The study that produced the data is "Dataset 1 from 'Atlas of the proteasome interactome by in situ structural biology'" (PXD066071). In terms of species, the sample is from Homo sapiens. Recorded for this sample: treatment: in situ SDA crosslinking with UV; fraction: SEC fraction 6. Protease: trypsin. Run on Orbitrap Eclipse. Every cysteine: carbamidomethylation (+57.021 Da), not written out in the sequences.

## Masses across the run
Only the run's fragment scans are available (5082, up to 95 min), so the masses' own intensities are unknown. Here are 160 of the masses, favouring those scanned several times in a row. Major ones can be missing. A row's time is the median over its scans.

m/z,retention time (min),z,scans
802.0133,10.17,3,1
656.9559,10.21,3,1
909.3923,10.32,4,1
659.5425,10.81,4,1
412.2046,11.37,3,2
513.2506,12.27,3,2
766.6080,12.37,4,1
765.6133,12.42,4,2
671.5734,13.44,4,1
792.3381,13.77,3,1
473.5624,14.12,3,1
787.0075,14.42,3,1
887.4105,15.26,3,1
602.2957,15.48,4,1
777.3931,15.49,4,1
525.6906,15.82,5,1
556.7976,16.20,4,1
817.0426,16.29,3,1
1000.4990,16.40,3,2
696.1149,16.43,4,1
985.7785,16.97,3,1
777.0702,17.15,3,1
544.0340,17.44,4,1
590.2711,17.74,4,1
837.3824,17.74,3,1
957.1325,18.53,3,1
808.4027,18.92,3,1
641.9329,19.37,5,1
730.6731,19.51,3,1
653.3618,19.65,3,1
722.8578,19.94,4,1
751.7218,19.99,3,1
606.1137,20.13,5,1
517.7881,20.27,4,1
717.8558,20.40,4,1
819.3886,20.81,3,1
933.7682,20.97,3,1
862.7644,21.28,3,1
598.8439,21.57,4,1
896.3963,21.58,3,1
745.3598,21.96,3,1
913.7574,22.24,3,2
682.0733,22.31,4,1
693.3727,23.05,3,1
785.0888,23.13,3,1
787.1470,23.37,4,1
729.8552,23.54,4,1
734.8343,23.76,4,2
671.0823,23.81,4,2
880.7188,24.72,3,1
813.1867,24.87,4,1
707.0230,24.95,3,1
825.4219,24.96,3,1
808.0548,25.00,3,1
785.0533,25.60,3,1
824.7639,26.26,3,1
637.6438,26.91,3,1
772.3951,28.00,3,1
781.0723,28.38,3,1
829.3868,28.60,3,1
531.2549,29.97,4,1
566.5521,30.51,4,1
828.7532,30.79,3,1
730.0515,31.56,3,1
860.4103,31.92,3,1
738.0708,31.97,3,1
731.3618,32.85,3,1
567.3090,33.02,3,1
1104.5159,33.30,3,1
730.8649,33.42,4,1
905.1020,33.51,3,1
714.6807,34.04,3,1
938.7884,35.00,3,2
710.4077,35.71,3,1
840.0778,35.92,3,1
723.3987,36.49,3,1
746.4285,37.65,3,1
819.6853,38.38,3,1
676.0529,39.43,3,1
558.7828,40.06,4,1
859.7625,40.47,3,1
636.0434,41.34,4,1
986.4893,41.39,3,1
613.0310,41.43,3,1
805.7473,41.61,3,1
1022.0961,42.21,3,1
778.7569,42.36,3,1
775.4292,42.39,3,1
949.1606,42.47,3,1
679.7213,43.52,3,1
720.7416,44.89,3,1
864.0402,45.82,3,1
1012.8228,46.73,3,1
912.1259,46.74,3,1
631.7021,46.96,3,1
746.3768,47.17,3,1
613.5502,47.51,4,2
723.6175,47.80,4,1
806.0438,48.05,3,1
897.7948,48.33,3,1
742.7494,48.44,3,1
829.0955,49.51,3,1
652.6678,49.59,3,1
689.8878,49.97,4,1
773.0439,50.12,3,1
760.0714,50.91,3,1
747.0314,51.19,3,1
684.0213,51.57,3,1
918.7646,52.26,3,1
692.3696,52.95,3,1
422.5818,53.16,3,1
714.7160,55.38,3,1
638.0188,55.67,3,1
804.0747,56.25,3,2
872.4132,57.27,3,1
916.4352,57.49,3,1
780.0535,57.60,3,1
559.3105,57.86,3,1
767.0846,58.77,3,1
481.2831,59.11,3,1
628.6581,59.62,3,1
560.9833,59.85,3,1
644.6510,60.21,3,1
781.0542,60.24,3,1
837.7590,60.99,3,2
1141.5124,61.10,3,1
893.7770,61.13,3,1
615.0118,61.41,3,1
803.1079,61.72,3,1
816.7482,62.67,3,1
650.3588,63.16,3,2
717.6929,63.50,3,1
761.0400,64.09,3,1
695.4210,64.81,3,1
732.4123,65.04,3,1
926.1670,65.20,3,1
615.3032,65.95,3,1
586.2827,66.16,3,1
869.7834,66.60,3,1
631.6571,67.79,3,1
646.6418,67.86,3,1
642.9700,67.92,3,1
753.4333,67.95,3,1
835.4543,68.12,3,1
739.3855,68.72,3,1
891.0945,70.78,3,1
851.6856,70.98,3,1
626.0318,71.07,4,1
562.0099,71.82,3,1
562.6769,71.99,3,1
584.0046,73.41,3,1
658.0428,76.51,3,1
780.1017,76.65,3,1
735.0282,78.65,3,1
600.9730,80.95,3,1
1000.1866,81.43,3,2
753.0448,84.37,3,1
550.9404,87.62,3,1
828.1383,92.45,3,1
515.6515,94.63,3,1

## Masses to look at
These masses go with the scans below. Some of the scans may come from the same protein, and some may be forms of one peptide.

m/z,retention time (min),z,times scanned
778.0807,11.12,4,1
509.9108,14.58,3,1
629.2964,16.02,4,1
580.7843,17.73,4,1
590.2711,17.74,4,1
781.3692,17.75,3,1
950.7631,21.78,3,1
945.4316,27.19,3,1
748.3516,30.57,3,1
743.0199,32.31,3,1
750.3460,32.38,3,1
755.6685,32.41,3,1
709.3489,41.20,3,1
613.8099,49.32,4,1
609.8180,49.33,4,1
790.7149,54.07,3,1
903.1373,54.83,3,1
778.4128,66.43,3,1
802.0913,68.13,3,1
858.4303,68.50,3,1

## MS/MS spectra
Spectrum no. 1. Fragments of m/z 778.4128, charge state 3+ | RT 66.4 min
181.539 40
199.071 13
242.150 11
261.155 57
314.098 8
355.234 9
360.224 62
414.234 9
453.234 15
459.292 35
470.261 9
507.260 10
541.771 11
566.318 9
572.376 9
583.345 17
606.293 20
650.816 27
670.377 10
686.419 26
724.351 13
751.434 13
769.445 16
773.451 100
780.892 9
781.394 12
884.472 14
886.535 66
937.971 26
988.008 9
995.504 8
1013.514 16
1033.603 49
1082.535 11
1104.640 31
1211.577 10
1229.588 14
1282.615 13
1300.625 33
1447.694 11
Putative peptide: QLLDLSVDESEAFLSNLVVNK (very strong, 99%)
Source protein: 26S proteasome non-ATPase regulatory subunit 12 (PSMD12, O00232)
Peaks accounted for: 242.150 -> b2; 261.155 -> y2; 355.234 -> b3; 360.224 -> y3; 414.234 -> internal-SNLV; 453.234 -> b4-NH3; 459.292 -> y4; 470.261 -> b4; 566.318 -> b5-NH3; 572.376 -> y5; 583.345 -> b5; 670.377 -> b6; 686.419 -> y6; 751.434 -> b7-H2O; 769.445 -> b7; 773.451 -> y7; 884.472 -> b8; 886.535 -> y8; 995.504 -> b9-H2O; 1013.514 -> b9; 1033.603 -> y9; 1082.535 -> b10-H2O; 1104.640 -> y10; 1211.577 -> b11-H2O; 1229.588 -> b11; 1282.615 -> b12-H2O; 1300.625 -> b12; 1447.694 -> b13

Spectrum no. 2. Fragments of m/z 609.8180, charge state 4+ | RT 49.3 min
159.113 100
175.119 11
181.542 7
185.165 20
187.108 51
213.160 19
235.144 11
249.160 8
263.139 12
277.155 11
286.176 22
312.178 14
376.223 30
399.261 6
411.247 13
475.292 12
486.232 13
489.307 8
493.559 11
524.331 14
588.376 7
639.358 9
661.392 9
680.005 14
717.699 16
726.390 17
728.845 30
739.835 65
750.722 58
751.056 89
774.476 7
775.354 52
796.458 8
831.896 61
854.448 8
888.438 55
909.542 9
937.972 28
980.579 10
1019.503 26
Putative peptide: SVVLYVILAPFDNEQSDLVHR and a sodium ion in place of a proton (+21.982 Da), position not fixed by the fragments (strong, 90%)
Source protein: 26S proteasome non-ATPase regulatory subunit 12 (PSMD12, O00232)
Peaks accounted for: 159.113 -> a2; 175.119 -> y1; 185.165 -> internal-VL-CO; 187.108 -> b2; 213.160 -> internal-VL; 235.144 -> internal-YV-CO; 249.160 -> internal-LY-CO; 263.139 -> internal-YV; 277.155 -> internal-LY; 286.176 -> b3; 312.178 -> y2; 376.223 -> internal-VLY; 399.261 -> b4; 411.247 -> y3; 475.292 -> internal-VVLY; 489.307 -> internal-LYVI; 493.559 -> y12^3; 524.331 -> y4; 639.358 -> y5; 661.392 -> b6; 680.005 -> y17^3; 717.699 -> y18^3; 726.390 -> y6; 739.835 -> y12^2; 750.722 -> y19^3; 751.056 -> y19^3 M+1; 774.476 -> b7; 775.354 -> y13^2; 831.896 -> y14^2; 854.448 -> y7; 888.438 -> y15^2; 937.972 -> y16^2; 1019.503 -> y17^2

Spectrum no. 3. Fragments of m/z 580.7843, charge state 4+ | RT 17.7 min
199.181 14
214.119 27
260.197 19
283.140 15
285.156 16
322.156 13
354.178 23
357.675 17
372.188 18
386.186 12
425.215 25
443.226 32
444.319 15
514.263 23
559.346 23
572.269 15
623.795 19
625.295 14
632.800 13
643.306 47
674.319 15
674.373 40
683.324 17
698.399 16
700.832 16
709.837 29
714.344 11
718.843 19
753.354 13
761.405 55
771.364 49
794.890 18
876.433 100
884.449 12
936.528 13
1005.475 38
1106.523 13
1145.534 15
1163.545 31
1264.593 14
Putative peptide: AAAASAAEAGIATTGTEDSDDALLK (very strong, 99%)
Source protein: 26S proteasome non-ATPase regulatory subunit 4 (PSMD4, P55036) (or a close relative)
Peaks accounted for: 214.119 -> b3; 260.197 -> y2; 285.156 -> b4; 354.178 -> b5-H2O; 372.188 -> b5; 425.215 -> b6-H2O; 443.226 -> b6; 444.319 -> y4; 514.263 -> b7; 559.346 -> y5; 623.795 -> y12-H2O^2; 625.295 -> b8-H2O; 632.800 -> y12^2; 643.306 -> b8; 674.319 -> y13-H2O^2; 674.373 -> y6; 683.324 -> y13^2; 709.837 -> y14-H2O^2; 714.344 -> b9; 718.843 -> y14^2; 753.354 -> b10-H2O; 761.405 -> y7; 771.364 -> b10; 794.890 -> y16-H2O^2; 876.433 -> y8; 884.449 -> b11; 1005.475 -> y9; 1106.523 -> y10; 1145.534 -> y11-H2O; 1163.545 -> y11; 1264.593 -> y12

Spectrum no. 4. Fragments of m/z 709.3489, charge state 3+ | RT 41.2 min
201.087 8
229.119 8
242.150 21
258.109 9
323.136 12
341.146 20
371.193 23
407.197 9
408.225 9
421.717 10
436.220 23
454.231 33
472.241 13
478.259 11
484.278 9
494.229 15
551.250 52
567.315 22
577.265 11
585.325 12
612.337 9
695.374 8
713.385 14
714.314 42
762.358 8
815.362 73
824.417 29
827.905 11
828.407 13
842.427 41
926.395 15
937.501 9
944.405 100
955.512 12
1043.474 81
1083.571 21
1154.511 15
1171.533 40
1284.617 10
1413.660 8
Putative peptide: EAASILQELQVETYGSMEK (very strong, 99%)
Source protein: 26S proteasome non-ATPase regulatory subunit 12 (PSMD12, O00232)
Peaks accounted for: 201.087 -> b2; 229.119 -> internal-VE; 242.150 -> internal-LQ; 258.109 -> internal-QE; 341.146 -> b4-H2O; 371.193 -> internal-LQE; 407.197 -> y3; 454.231 -> b5-H2O; 472.241 -> b5; 484.278 -> internal-ILQE; 494.229 -> y4; 551.250 -> y5; 567.315 -> b6-H2O; 577.265 -> y10-H2O^2; 585.325 -> b6; 695.374 -> b7-H2O; 713.385 -> b7; 714.314 -> y6; 762.358 -> y13-H2O^2; 815.362 -> y7; 824.417 -> b8-H2O; 827.905 -> y14^2; 828.407 -> y14^2 M+1; 842.427 -> b8; 926.395 -> y8-H2O; 937.501 -> b9-H2O; 944.405 -> y8; 955.512 -> b9; 1043.474 -> y9; 1083.571 -> b10; 1154.511 -> y10-NH3; 1171.533 -> y10; 1284.617 -> y11; 1413.660 -> y12

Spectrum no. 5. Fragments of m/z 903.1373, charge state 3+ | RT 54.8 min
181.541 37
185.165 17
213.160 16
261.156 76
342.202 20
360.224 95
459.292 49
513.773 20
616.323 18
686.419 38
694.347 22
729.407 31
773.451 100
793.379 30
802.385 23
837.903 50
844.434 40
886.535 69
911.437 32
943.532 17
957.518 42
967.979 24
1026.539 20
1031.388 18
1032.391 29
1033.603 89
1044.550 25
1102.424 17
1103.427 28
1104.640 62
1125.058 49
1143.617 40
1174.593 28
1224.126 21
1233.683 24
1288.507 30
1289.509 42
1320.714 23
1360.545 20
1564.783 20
Compared with scan 1, this peptide measures about 374.17 Da heavier. Recurring here: that scan's y2, y3, y4, y6, y7, y8, y9 and y10. Moved by the same mass: scan 1's b2 to 616.323 (b5 here), b3 to 729.407 (b6 here), b4 to 844.434 (b7 here), b5 to 957.518 (b8 here), b6 to 1044.550 (b9 here).
Putative peptide: RM(+15.99)AQLLDLSVDESEAFLSNLVVNK (very strong, 99%)
Source protein: 26S proteasome non-ATPase regulatory subunit 12 (PSMD12, O00232)
Peaks accounted for: 185.165 -> internal-LV-CO; 213.160 -> internal-LV; 261.156 -> y2; 342.202 -> internal-LLD; 360.224 -> y3; 459.292 -> y4; 513.773 -> b9-H2O^2; 616.323 -> b5; 686.419 -> y6; 694.347 -> b12^2; 729.407 -> b6; 773.451 -> y7; 793.379 -> b14-H2O^2; 802.385 -> b14^2; 837.903 -> b15^2; 844.434 -> b7; 886.535 -> y8; 911.437 -> b16^2; 957.518 -> b8; 967.979 -> b17^2; 1026.539 -> b9-H2O; 1033.603 -> y9; 1044.550 -> b9; 1104.640 -> y10; 1125.058 -> b20^2; 1143.617 -> b10; 1174.593 -> b21^2; 1224.126 -> b22^2; 1233.683 -> y11; 1320.714 -> y12; 1564.783 -> y14

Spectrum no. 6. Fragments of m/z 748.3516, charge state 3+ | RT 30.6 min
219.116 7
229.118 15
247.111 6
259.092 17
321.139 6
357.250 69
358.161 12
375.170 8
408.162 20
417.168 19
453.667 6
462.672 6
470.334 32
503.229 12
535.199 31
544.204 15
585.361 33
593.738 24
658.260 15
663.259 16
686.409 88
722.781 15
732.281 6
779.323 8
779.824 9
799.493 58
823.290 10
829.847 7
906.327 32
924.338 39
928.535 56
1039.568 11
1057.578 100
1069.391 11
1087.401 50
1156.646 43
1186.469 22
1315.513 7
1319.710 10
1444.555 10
Putative peptide: M(+15.99)VQQCCTYVEEITDLPIK (very strong, 99%)
Source protein: 26S proteasome non-ATPase regulatory subunit 12 (PSMD12, O00232)
Peaks accounted for: 219.116 -> a2; 229.118 -> internal-VE; 247.111 -> b2; 259.092 -> internal-EE; 357.250 -> y3; 358.161 -> internal-VEE; 375.170 -> b3; 470.334 -> y4; 503.229 -> b4; 585.361 -> y5; 663.259 -> b5; 686.409 -> y6; 799.493 -> y7; 823.290 -> b6; 906.327 -> b7-H2O; 924.338 -> b7; 928.535 -> y8; 1039.568 -> y9-H2O; 1057.578 -> y9; 1069.391 -> b8-H2O; 1087.401 -> b8; 1156.646 -> y10; 1186.469 -> b9; 1315.513 -> b10; 1319.710 -> y11; 1444.555 -> b11

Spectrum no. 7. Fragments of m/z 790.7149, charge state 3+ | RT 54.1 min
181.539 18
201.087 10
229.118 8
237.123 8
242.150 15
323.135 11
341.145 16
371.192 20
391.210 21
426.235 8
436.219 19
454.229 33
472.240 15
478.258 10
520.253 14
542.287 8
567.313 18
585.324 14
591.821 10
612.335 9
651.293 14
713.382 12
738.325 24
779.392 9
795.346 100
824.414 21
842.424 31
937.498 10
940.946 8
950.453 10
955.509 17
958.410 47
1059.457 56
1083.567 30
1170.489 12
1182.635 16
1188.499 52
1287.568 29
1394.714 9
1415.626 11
Against scan 4, the neutral mass is about 244.10 Da heavier. Recurring here: scan 4's b2, b5, b6, b7, b8, b9 and b10. Moved by the same mass: that scan's y3 to 651.293 (y4 here), y4 to 738.325 (y5 here), y5 to 795.346 (y6 here), y6 to 958.410 (y7 here), y7 to 1059.457 (y8 here).
Putative peptide: EAASILQELQVETYGSM(+15.99)EK(+100.02)K (strong, 90%)
Source protein: 26S proteasome non-ATPase regulatory subunit 12 (PSMD12, O00232)
Peaks accounted for: 201.087 -> b2; 229.118 -> internal-VE; 242.150 -> internal-LQ; 341.145 -> b4-H2O; 371.192 -> internal-LQE; 454.229 -> b5-H2O; 472.240 -> b5; 567.313 -> b6-H2O; 585.324 -> b6; 651.293 -> y4; 713.382 -> b7; 738.325 -> y5; 795.346 -> y6; 824.414 -> b8-H2O; 842.424 -> b8; 937.498 -> b9-H2O; 940.946 -> y15-H2O^2; 955.509 -> b9; 958.410 -> y7; 1059.457 -> y8; 1083.567 -> b10; 1170.489 -> y9-H2O; 1182.635 -> b11; 1188.499 -> y9; 1287.568 -> y10; 1394.714 -> b13-H2O; 1415.626 -> y11

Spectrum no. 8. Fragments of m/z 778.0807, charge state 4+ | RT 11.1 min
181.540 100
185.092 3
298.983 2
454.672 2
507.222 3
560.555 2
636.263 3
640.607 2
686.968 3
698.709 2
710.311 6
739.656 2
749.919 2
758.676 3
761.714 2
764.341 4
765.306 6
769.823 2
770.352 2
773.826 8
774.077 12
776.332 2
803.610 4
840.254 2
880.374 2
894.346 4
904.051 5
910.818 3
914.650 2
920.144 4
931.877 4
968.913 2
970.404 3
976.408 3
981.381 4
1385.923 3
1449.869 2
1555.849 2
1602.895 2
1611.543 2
Putative peptide: SPSEAADEEKEPQKNESSNASEEEACEK (strong, 90%)
Source protein: Isoform 2 of Ran-binding protein 3 (RANBP3, Q9H6Z4-2)
Peaks accounted for: 185.092 -> b2; 507.222 -> y4; 636.263 -> y5; 710.311 -> b20^3; 765.306 -> y6; 773.826 -> precursor-NH3^4; 774.077 -> precursor-NH3^4 M+1; 894.346 -> y7; 968.913 -> y17^2; 981.381 -> y8

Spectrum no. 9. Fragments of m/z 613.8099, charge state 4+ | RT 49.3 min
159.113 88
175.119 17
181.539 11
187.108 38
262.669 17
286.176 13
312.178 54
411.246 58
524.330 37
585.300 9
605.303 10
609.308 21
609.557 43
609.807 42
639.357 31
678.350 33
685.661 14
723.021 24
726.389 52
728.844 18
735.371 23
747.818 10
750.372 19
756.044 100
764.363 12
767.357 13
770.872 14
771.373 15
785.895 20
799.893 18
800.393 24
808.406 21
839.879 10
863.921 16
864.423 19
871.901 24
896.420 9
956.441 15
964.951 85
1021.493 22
Relative to scan 2, the neutral mass is about 15.97 Da heavier. Shared peaks include that scan's b2, b3, y1, y2, y3, y4, y5 and y6. Moved by the same mass, divided by the ion's charge: that scan's y12^2 to 747.818, y14^2 to 839.879, y15^2 to 896.420, y18^3 to 723.021, y19^3 to 756.044.
Putative peptide: SVVLYVILAPFDNEQSDLVHR with a calcium ion in place of two protons (+37.947 Da) (unlocalised) (strong, 90%)
Source protein: 26S proteasome non-ATPase regulatory subunit 12 (PSMD12, O00232)
Peaks accounted for: 159.113 -> a2; 175.119 -> y1; 187.108 -> b2; 262.669 -> y4^2; 286.176 -> b3; 312.178 -> y2; 411.246 -> y3; 524.330 -> y4; 609.308 -> precursor-H2O^4; 609.557 -> precursor-NH3^4; 609.807 -> precursor-NH3^4 M+1; 639.357 -> y5; 723.021 -> y18^3; 726.389 -> y6; 747.818 -> y12^2; 756.044 -> y19^3; 839.879 -> y14^2; 896.420 -> y15^2

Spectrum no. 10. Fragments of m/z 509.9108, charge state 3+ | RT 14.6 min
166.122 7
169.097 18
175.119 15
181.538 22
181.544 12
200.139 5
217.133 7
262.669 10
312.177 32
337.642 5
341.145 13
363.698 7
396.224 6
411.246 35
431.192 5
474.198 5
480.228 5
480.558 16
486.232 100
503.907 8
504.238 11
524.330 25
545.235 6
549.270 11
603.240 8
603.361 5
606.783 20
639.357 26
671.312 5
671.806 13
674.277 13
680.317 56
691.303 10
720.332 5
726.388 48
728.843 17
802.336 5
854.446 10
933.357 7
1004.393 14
Compared with scan 2, the neutral mass is about 908.53 Da lighter. The peaks in common include scan 2's y1, y2, y3, y4, y5, y6 and y7.
Putative peptide: APFDNEQSDLVHR (very strong, 99%)
Source protein: 26S proteasome non-ATPase regulatory subunit 12 (PSMD12, O00232)
Peaks accounted for: 169.097 -> b2; 175.119 -> y1; 262.669 -> y4^2; 312.177 -> y2; 363.698 -> y6^2; 411.246 -> y3; 431.192 -> b4; 474.198 -> internal-PFDN; 486.232 -> y12^3; 503.907 -> precursor-H2O^3; 504.238 -> precursor-NH3^3; 524.330 -> y4; 545.235 -> b5; 549.270 -> y9^2; 603.240 -> internal-PFDNE; 606.783 -> y10^2; 639.357 -> y5; 671.312 -> y11-H2O^2; 671.806 -> y11-NH3^2; 674.277 -> b6; 680.317 -> y11^2; 720.332 -> y12-NH3^2; 726.388 -> y6; 728.843 -> y12^2; 802.336 -> b7; 854.446 -> y7; 1004.393 -> b9

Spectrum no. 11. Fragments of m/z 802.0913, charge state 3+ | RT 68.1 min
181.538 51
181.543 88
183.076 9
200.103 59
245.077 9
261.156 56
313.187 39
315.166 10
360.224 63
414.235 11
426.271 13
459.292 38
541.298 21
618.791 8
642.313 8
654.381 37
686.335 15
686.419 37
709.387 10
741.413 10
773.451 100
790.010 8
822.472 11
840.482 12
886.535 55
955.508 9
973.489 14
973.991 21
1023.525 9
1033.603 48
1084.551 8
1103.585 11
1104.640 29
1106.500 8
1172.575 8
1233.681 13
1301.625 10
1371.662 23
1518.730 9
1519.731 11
Against scan 1, the neutral mass is about 71.04 Da heavier. Recurring here: that scan's y2, y3, y4, y6, y7, y8, y9 and y10. Shifted by that mass: scan 1's b2 to 313.187 (b3 here), b3 to 426.271 (b4 here), b4 to 541.298 (b5 here), b5 to 654.381 (b6 here), b6 to 741.413 (b7 here).
Putative peptide: AQLLDLSVDESEAFLSNLVVNK (very strong, 99%)
Source protein: 26S proteasome non-ATPase regulatory subunit 12 (PSMD12, O00232)
Peaks accounted for: 183.076 -> b2-NH3; 200.103 -> b2; 245.077 -> internal-DE; 261.156 -> y2; 313.187 -> b3; 315.166 -> internal-LSN; 360.224 -> y3; 414.235 -> internal-SNLV; 426.271 -> b4; 459.292 -> y4; 541.298 -> b5; 654.381 -> b6; 686.419 -> y6; 741.413 -> b7; 773.451 -> y7; 822.472 -> b8-H2O; 840.482 -> b8; 886.535 -> y8; 955.508 -> b9; 1033.603 -> y9; 1084.551 -> b10; 1104.640 -> y10; 1233.681 -> y11; 1371.662 -> b13; 1518.730 -> b14; 1519.731 -> b14 M+1

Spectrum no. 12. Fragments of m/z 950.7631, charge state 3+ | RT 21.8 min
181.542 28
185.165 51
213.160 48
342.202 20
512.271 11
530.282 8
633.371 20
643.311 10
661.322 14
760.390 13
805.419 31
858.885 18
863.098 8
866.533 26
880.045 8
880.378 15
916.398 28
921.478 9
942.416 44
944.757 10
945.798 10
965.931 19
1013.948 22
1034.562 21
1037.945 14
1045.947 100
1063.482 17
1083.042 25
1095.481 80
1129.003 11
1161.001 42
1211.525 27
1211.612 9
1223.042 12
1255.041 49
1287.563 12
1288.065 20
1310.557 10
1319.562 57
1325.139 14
Putative peptide: VLESTMVCVDNSEYM(+15.99)RN(+0.98)GDFLPTR (strong, 90%)
Source protein: 26S proteasome non-ATPase regulatory subunit 4 (PSMD4, P55036)
Peaks accounted for: 185.165 -> a2; 213.160 -> b2; 342.202 -> b3; 512.271 -> b5-H2O; 530.282 -> b5; 633.371 -> y5; 643.311 -> b6-H2O; 661.322 -> b6; 760.390 -> b7; 805.419 -> y7; 858.885 -> y14^2; 880.045 -> y22^3; 880.378 -> y22^3 M+1; 916.398 -> y15^2; 944.757 -> precursor-H2O^3; 1013.948 -> y17-CH4SO^2; 1045.947 -> y17^2; 1063.482 -> y18-CH4SO^2; 1095.481 -> y18^2; 1129.003 -> y19-CH4SO^2; 1161.001 -> y19^2; 1211.525 -> y20^2; 1223.042 -> y21-CH4SO^2; 1255.041 -> y21^2; 1287.563 -> y22-CH4SO^2; 1288.065 -> b22^2; 1310.557 -> y22-H2O^2; 1319.562 -> y22^2

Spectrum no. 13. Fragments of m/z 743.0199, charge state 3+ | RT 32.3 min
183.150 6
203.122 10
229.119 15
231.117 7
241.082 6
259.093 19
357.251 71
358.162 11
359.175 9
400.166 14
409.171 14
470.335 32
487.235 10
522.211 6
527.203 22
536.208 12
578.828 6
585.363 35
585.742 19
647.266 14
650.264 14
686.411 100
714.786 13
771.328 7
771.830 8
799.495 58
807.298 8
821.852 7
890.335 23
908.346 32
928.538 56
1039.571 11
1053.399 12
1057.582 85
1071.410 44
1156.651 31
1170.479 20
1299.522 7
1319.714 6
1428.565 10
Relative to scan 6, the neutral mass is about 16.00 Da lighter. Shared peaks include that scan's y4, y5, y6, y7, y8, y9, y10 and y11. Moved by the same mass: scan 6's b2 to 231.117, b3 to 359.175, b4 to 487.235, b5 to 647.266, b6 to 807.298.
Putative peptide: MVQQCCTYVEEITDLPIK (very strong, 99%)
Source protein: 26S proteasome non-ATPase regulatory subunit 12 (PSMD12, O00232)
Peaks accounted for: 203.122 -> a2; 229.119 -> internal-VE; 231.117 -> b2; 241.082 -> internal-EE-H2O; 259.093 -> internal-EE; 357.251 -> y3; 358.162 -> internal-VEE; 359.175 -> b3; 470.335 -> y4; 487.235 -> b4; 578.828 -> y10^2; 585.363 -> y5; 647.266 -> b5; 686.411 -> y6; 799.495 -> y7; 807.298 -> b6; 890.335 -> b7-H2O; 908.346 -> b7; 928.538 -> y8; 1039.571 -> y9-H2O; 1053.399 -> b8-H2O; 1057.582 -> y9; 1071.410 -> b8; 1156.651 -> y10; 1170.479 -> b9; 1299.522 -> b10; 1319.714 -> y11; 1428.565 -> b11

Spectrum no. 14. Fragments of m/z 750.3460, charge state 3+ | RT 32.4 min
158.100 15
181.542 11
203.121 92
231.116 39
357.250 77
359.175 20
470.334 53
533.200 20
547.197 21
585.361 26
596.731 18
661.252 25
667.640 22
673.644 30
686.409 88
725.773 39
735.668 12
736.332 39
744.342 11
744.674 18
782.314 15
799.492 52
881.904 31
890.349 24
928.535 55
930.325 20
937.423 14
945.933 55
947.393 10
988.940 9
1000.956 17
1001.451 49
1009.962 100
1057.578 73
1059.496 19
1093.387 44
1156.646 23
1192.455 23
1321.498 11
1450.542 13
Putative peptide: no confident match

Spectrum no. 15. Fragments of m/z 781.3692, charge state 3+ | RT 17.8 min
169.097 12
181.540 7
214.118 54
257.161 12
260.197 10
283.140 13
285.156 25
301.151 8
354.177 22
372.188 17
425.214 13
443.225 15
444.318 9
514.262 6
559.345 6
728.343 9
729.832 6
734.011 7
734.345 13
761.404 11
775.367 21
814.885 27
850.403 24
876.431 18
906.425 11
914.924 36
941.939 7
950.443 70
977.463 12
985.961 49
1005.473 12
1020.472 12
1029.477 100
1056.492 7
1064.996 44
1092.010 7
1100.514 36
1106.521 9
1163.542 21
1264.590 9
Putative peptide: not identified

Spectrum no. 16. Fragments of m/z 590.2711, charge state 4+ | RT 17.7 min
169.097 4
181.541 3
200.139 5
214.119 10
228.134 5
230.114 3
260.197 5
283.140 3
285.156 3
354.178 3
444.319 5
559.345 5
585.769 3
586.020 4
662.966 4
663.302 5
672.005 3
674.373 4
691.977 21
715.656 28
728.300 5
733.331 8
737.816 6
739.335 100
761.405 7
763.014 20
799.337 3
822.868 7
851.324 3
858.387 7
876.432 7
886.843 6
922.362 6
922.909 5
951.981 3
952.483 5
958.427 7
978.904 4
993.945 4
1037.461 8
Relative to scan 3, this peptide measures about 37.95 Da heavier. The peaks in common include that scan's b3, b4, y2, y4, y5, y6, y7 and y8. Moved by the same mass, divided by the ion's charge: that scan's y14^2 to 737.816.
Putative peptide: AAAASAAEAGIATTGTEDSDDALLK with a calcium ion in place of two protons (+37.947 Da) (unlocalised) (strong, 90%)
Source protein: 26S proteasome non-ATPase regulatory subunit 4 (PSMD4, P55036) (or a close relative)
Peaks accounted for: 214.119 -> b3; 230.114 -> internal-AAS; 260.197 -> y2; 285.156 -> b4; 354.178 -> b5-H2O; 444.319 -> y4; 559.345 -> y5; 585.769 -> precursor-H2O^4; 586.020 -> precursor-NH3^4; 674.373 -> y6; 737.816 -> y14^2; 761.405 -> y7; 822.868 -> y16^2; 858.387 -> y17^2; 876.432 -> y8; 922.909 -> y18^2; 958.427 -> y19^2; 993.945 -> y20^2; 1037.461 -> y21^2

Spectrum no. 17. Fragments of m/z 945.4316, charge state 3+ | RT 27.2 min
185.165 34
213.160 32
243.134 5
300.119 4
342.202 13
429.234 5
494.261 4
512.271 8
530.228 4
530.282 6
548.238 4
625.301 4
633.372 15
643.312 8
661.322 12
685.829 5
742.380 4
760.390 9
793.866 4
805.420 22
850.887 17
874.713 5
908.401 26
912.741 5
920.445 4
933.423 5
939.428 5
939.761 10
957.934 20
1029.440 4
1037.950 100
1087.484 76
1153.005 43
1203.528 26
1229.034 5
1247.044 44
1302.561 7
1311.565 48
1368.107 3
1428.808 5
Against scan 12, the neutral mass is about 15.99 Da lighter. Recurring here: that scan's b2, b3, b5, b6, b7, y5 and y7. Moved by the same mass, divided by the ion's charge: that scan's y14^2 to 850.887, y15^2 to 908.401, y17^2 to 1037.950, y18^2 to 1087.484, y19^2 to 1153.005.
Putative peptide: VLESTMVCVDNSEYMRN(+0.98)GDFLPTR (very strong, 99%)
Source protein: 26S proteasome non-ATPase regulatory subunit 4 (PSMD4, P55036)
Peaks accounted for: 185.165 -> a2; 213.160 -> b2; 243.134 -> internal-LE; 342.202 -> b3; 429.234 -> b4; 512.271 -> b5-H2O; 530.282 -> b5; 633.372 -> y5; 643.312 -> b6-H2O; 661.322 -> b6; 685.829 -> y11^2; 742.380 -> b7-H2O; 760.390 -> b7; 793.866 -> y13^2; 805.420 -> y7; 850.887 -> y14^2; 874.713 -> y22^3; 908.401 -> y15^2; 920.445 -> y8; 939.428 -> precursor-H2O^3; 939.761 -> precursor-NH3^3; 1029.440 -> y17-NH3^2; 1037.950 -> y17^2; 1087.484 -> y18^2; 1153.005 -> y19^2; 1203.528 -> y20^2; 1247.044 -> y21^2; 1302.561 -> y22-H2O^2; 1311.565 -> y22^2; 1368.107 -> y23^2

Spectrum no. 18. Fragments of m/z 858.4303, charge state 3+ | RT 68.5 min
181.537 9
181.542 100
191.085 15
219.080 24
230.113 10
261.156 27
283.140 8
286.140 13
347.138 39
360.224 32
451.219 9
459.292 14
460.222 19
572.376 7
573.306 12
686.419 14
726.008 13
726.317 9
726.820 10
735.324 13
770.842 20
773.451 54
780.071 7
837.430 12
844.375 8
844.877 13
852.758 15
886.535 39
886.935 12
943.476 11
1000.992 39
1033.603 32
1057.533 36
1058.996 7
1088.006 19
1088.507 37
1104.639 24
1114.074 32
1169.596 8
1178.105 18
Relative to scan 5, this peptide measures about 134.12 Da lighter. Shared peaks include scan 5's y2, y3, y4, y6, y7, y8, y9 and y10.
Putative peptide: M(+15.99)AQLLDLSVDESEAFLSNLVVNK with a sodium ion in place of a proton (+21.982 Da); the site is not settled (strong, 90%)
Source protein: 26S proteasome non-ATPase regulatory subunit 12 (PSMD12, O00232)
Peaks accounted for: 191.085 -> a2; 219.080 -> b2; 261.156 -> y2; 283.140 -> b3-CH4SO; 347.138 -> b3; 360.224 -> y3; 459.292 -> y4; 460.222 -> b4; 572.376 -> y5; 573.306 -> b5; 686.419 -> y6; 773.451 -> y7; 852.758 -> precursor-NH3^3; 886.535 -> y8; 886.935 -> y16^2; 943.476 -> y17^2; 1000.992 -> y18^2; 1033.603 -> y9; 1057.533 -> y19^2; 1104.639 -> y10; 1114.074 -> y20^2; 1169.596 -> y21-NH3^2; 1178.105 -> y21^2

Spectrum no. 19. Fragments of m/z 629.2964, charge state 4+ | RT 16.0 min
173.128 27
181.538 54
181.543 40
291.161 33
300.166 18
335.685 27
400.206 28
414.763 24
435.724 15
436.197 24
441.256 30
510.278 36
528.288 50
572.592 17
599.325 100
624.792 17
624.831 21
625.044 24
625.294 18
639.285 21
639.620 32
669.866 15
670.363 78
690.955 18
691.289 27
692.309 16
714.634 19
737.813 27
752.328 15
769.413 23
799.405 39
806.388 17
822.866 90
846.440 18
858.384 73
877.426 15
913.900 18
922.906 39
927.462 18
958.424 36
Putative peptide: RAAAASAAEAGIATTGTEDSDDALLK plus a calcium ion in place of two protons (+37.947 Da), site not determined (weak, 40%)
Source protein: 26S proteasome non-ATPase regulatory subunit 4 (PSMD4, P55036), if the peptide is right
Peaks accounted for: 291.161 -> b7-H2O^2; 300.166 -> b7^2; 335.685 -> b8^2; 400.206 -> b9^2; 435.724 -> b10^2; 441.256 -> b5; 510.278 -> b6-H2O; 528.288 -> b6; 599.325 -> b7; 624.792 -> precursor-H2O^4; 625.044 -> precursor-NH3^4; 625.294 -> precursor-NH3^4 M+1; 670.363 -> b8; 737.813 -> y14^2; 799.405 -> b9; 822.866 -> y16^2; 858.384 -> y17^2; 913.900 -> y18-H2O^2; 922.906 -> y18^2; 927.462 -> b11; 958.424 -> y19^2

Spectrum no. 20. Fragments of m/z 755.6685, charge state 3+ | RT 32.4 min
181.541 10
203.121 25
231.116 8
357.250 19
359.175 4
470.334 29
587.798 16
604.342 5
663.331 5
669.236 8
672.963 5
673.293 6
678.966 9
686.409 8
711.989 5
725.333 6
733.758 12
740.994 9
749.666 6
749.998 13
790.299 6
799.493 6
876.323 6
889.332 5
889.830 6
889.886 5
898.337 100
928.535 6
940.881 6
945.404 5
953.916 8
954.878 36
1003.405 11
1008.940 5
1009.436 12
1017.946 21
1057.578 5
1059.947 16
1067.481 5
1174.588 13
Against scan 13, the neutral mass is about 37.95 Da heavier. Shared peaks include scan 13's b2, b3, y3, y4, y6, y7 and y8.
Putative peptide: MVQQCCTYVEEITDLPIK plus a calcium ion in place of two protons (+37.947 Da), site not determined (strong, 90%)
Source protein: 26S proteasome non-ATPase regulatory subunit 12 (PSMD12, O00232)
Peaks accounted for: 203.121 -> a2; 231.116 -> b2; 357.250 -> y3; 359.175 -> b3; 470.334 -> y4; 678.966 -> y16^3; 686.409 -> y6; 711.989 -> y17^3; 749.666 -> precursor-H2O^3; 749.998 -> precursor-NH3^3; 799.493 -> y7; 889.886 -> y14^2; 928.535 -> y8; 945.404 -> y15-NH3^2; 953.916 -> y15^2; 1008.940 -> y16-H2O^2; 1009.436 -> y16-NH3^2; 1017.946 -> y16^2; 1067.481 -> y17^2

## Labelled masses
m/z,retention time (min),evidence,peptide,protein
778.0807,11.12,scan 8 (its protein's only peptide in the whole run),SPSEAADEEKEPQKNESSNASEEEACEK,RANBP3 (rests on one peptide)
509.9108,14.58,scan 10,APFDNEQSDLVHR,PSMD12
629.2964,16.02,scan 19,"RAAAASAAEAGIATTGTEDSDDALLK plus a calcium ion in place of two protons (+37.947 Da), site not determined (only a guess)","PSMD4, if the peptide is right"
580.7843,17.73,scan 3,AAAASAAEAGIATTGTEDSDDALLK,PSMD4 (or a close relative)
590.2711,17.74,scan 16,AAAASAAEAGIATTGTEDSDDALLK with a calcium ion in place of two protons (+37.947 Da) (unlocalised),PSMD4 (or a close relative)
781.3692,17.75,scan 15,unknown,-
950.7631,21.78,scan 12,VLESTMVCVDNSEYM(+15.99)RN(+0.98)GDFLPTR,PSMD4
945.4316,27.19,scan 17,VLESTMVCVDNSEYMRN(+0.98)GDFLPTR,PSMD4
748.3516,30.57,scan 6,M(+15.99)VQQCCTYVEEITDLPIK,PSMD12
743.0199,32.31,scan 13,MVQQCCTYVEEITDLPIK,PSMD12
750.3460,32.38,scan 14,unknown,-
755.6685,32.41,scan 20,MVQQCCTYVEEITDLPIK with a calcium ion in place of two protons (+37.947 Da) (unlocalised),PSMD12
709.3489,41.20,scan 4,EAASILQELQVETYGSMEK,PSMD12
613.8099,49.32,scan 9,SVVLYVILAPFDNEQSDLVHR with a calcium ion in place of two protons (+37.947 Da); the site is not settled,PSMD12
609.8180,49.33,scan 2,"SVVLYVILAPFDNEQSDLVHR, carrying a sodium ion in place of a proton (+21.982 Da) at an undetermined site",PSMD12
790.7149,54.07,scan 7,EAASILQELQVETYGSM(+15.99)EK(+100.02)K,PSMD12
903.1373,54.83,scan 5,RM(+15.99)AQLLDLSVDESEAFLSNLVVNK,PSMD12
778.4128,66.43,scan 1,QLLDLSVDESEAFLSNLVVNK,PSMD12
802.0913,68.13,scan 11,AQLLDLSVDESEAFLSNLVVNK,PSMD12
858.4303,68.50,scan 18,"M(+15.99)AQLLDLSVDESEAFLSNLVVNK, carrying a sodium ion in place of a proton (+21.982 Da) at an undetermined site",PSMD12

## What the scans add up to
- Scans 1, 2, 4, 5, 6, 7, 9, 10, 11, 13, 18 and 20: 9 peptides of 26S proteasome non-ATPase regulatory subunit 12 (PSMD12, O00232). These scans cover residues 104-121, 161-180, 269-289 and 377-400 of its 456 residues.
- Scans 3, 12, 16 and 17: 2 peptides of 26S proteasome non-ATPase regulatory subunit 4 (PSMD4, P55036). These scans cover residues 2-25 and 238-262 of its 377 residues. 1 of the peptides could also come from a close relative. Scan 19 may belong here too.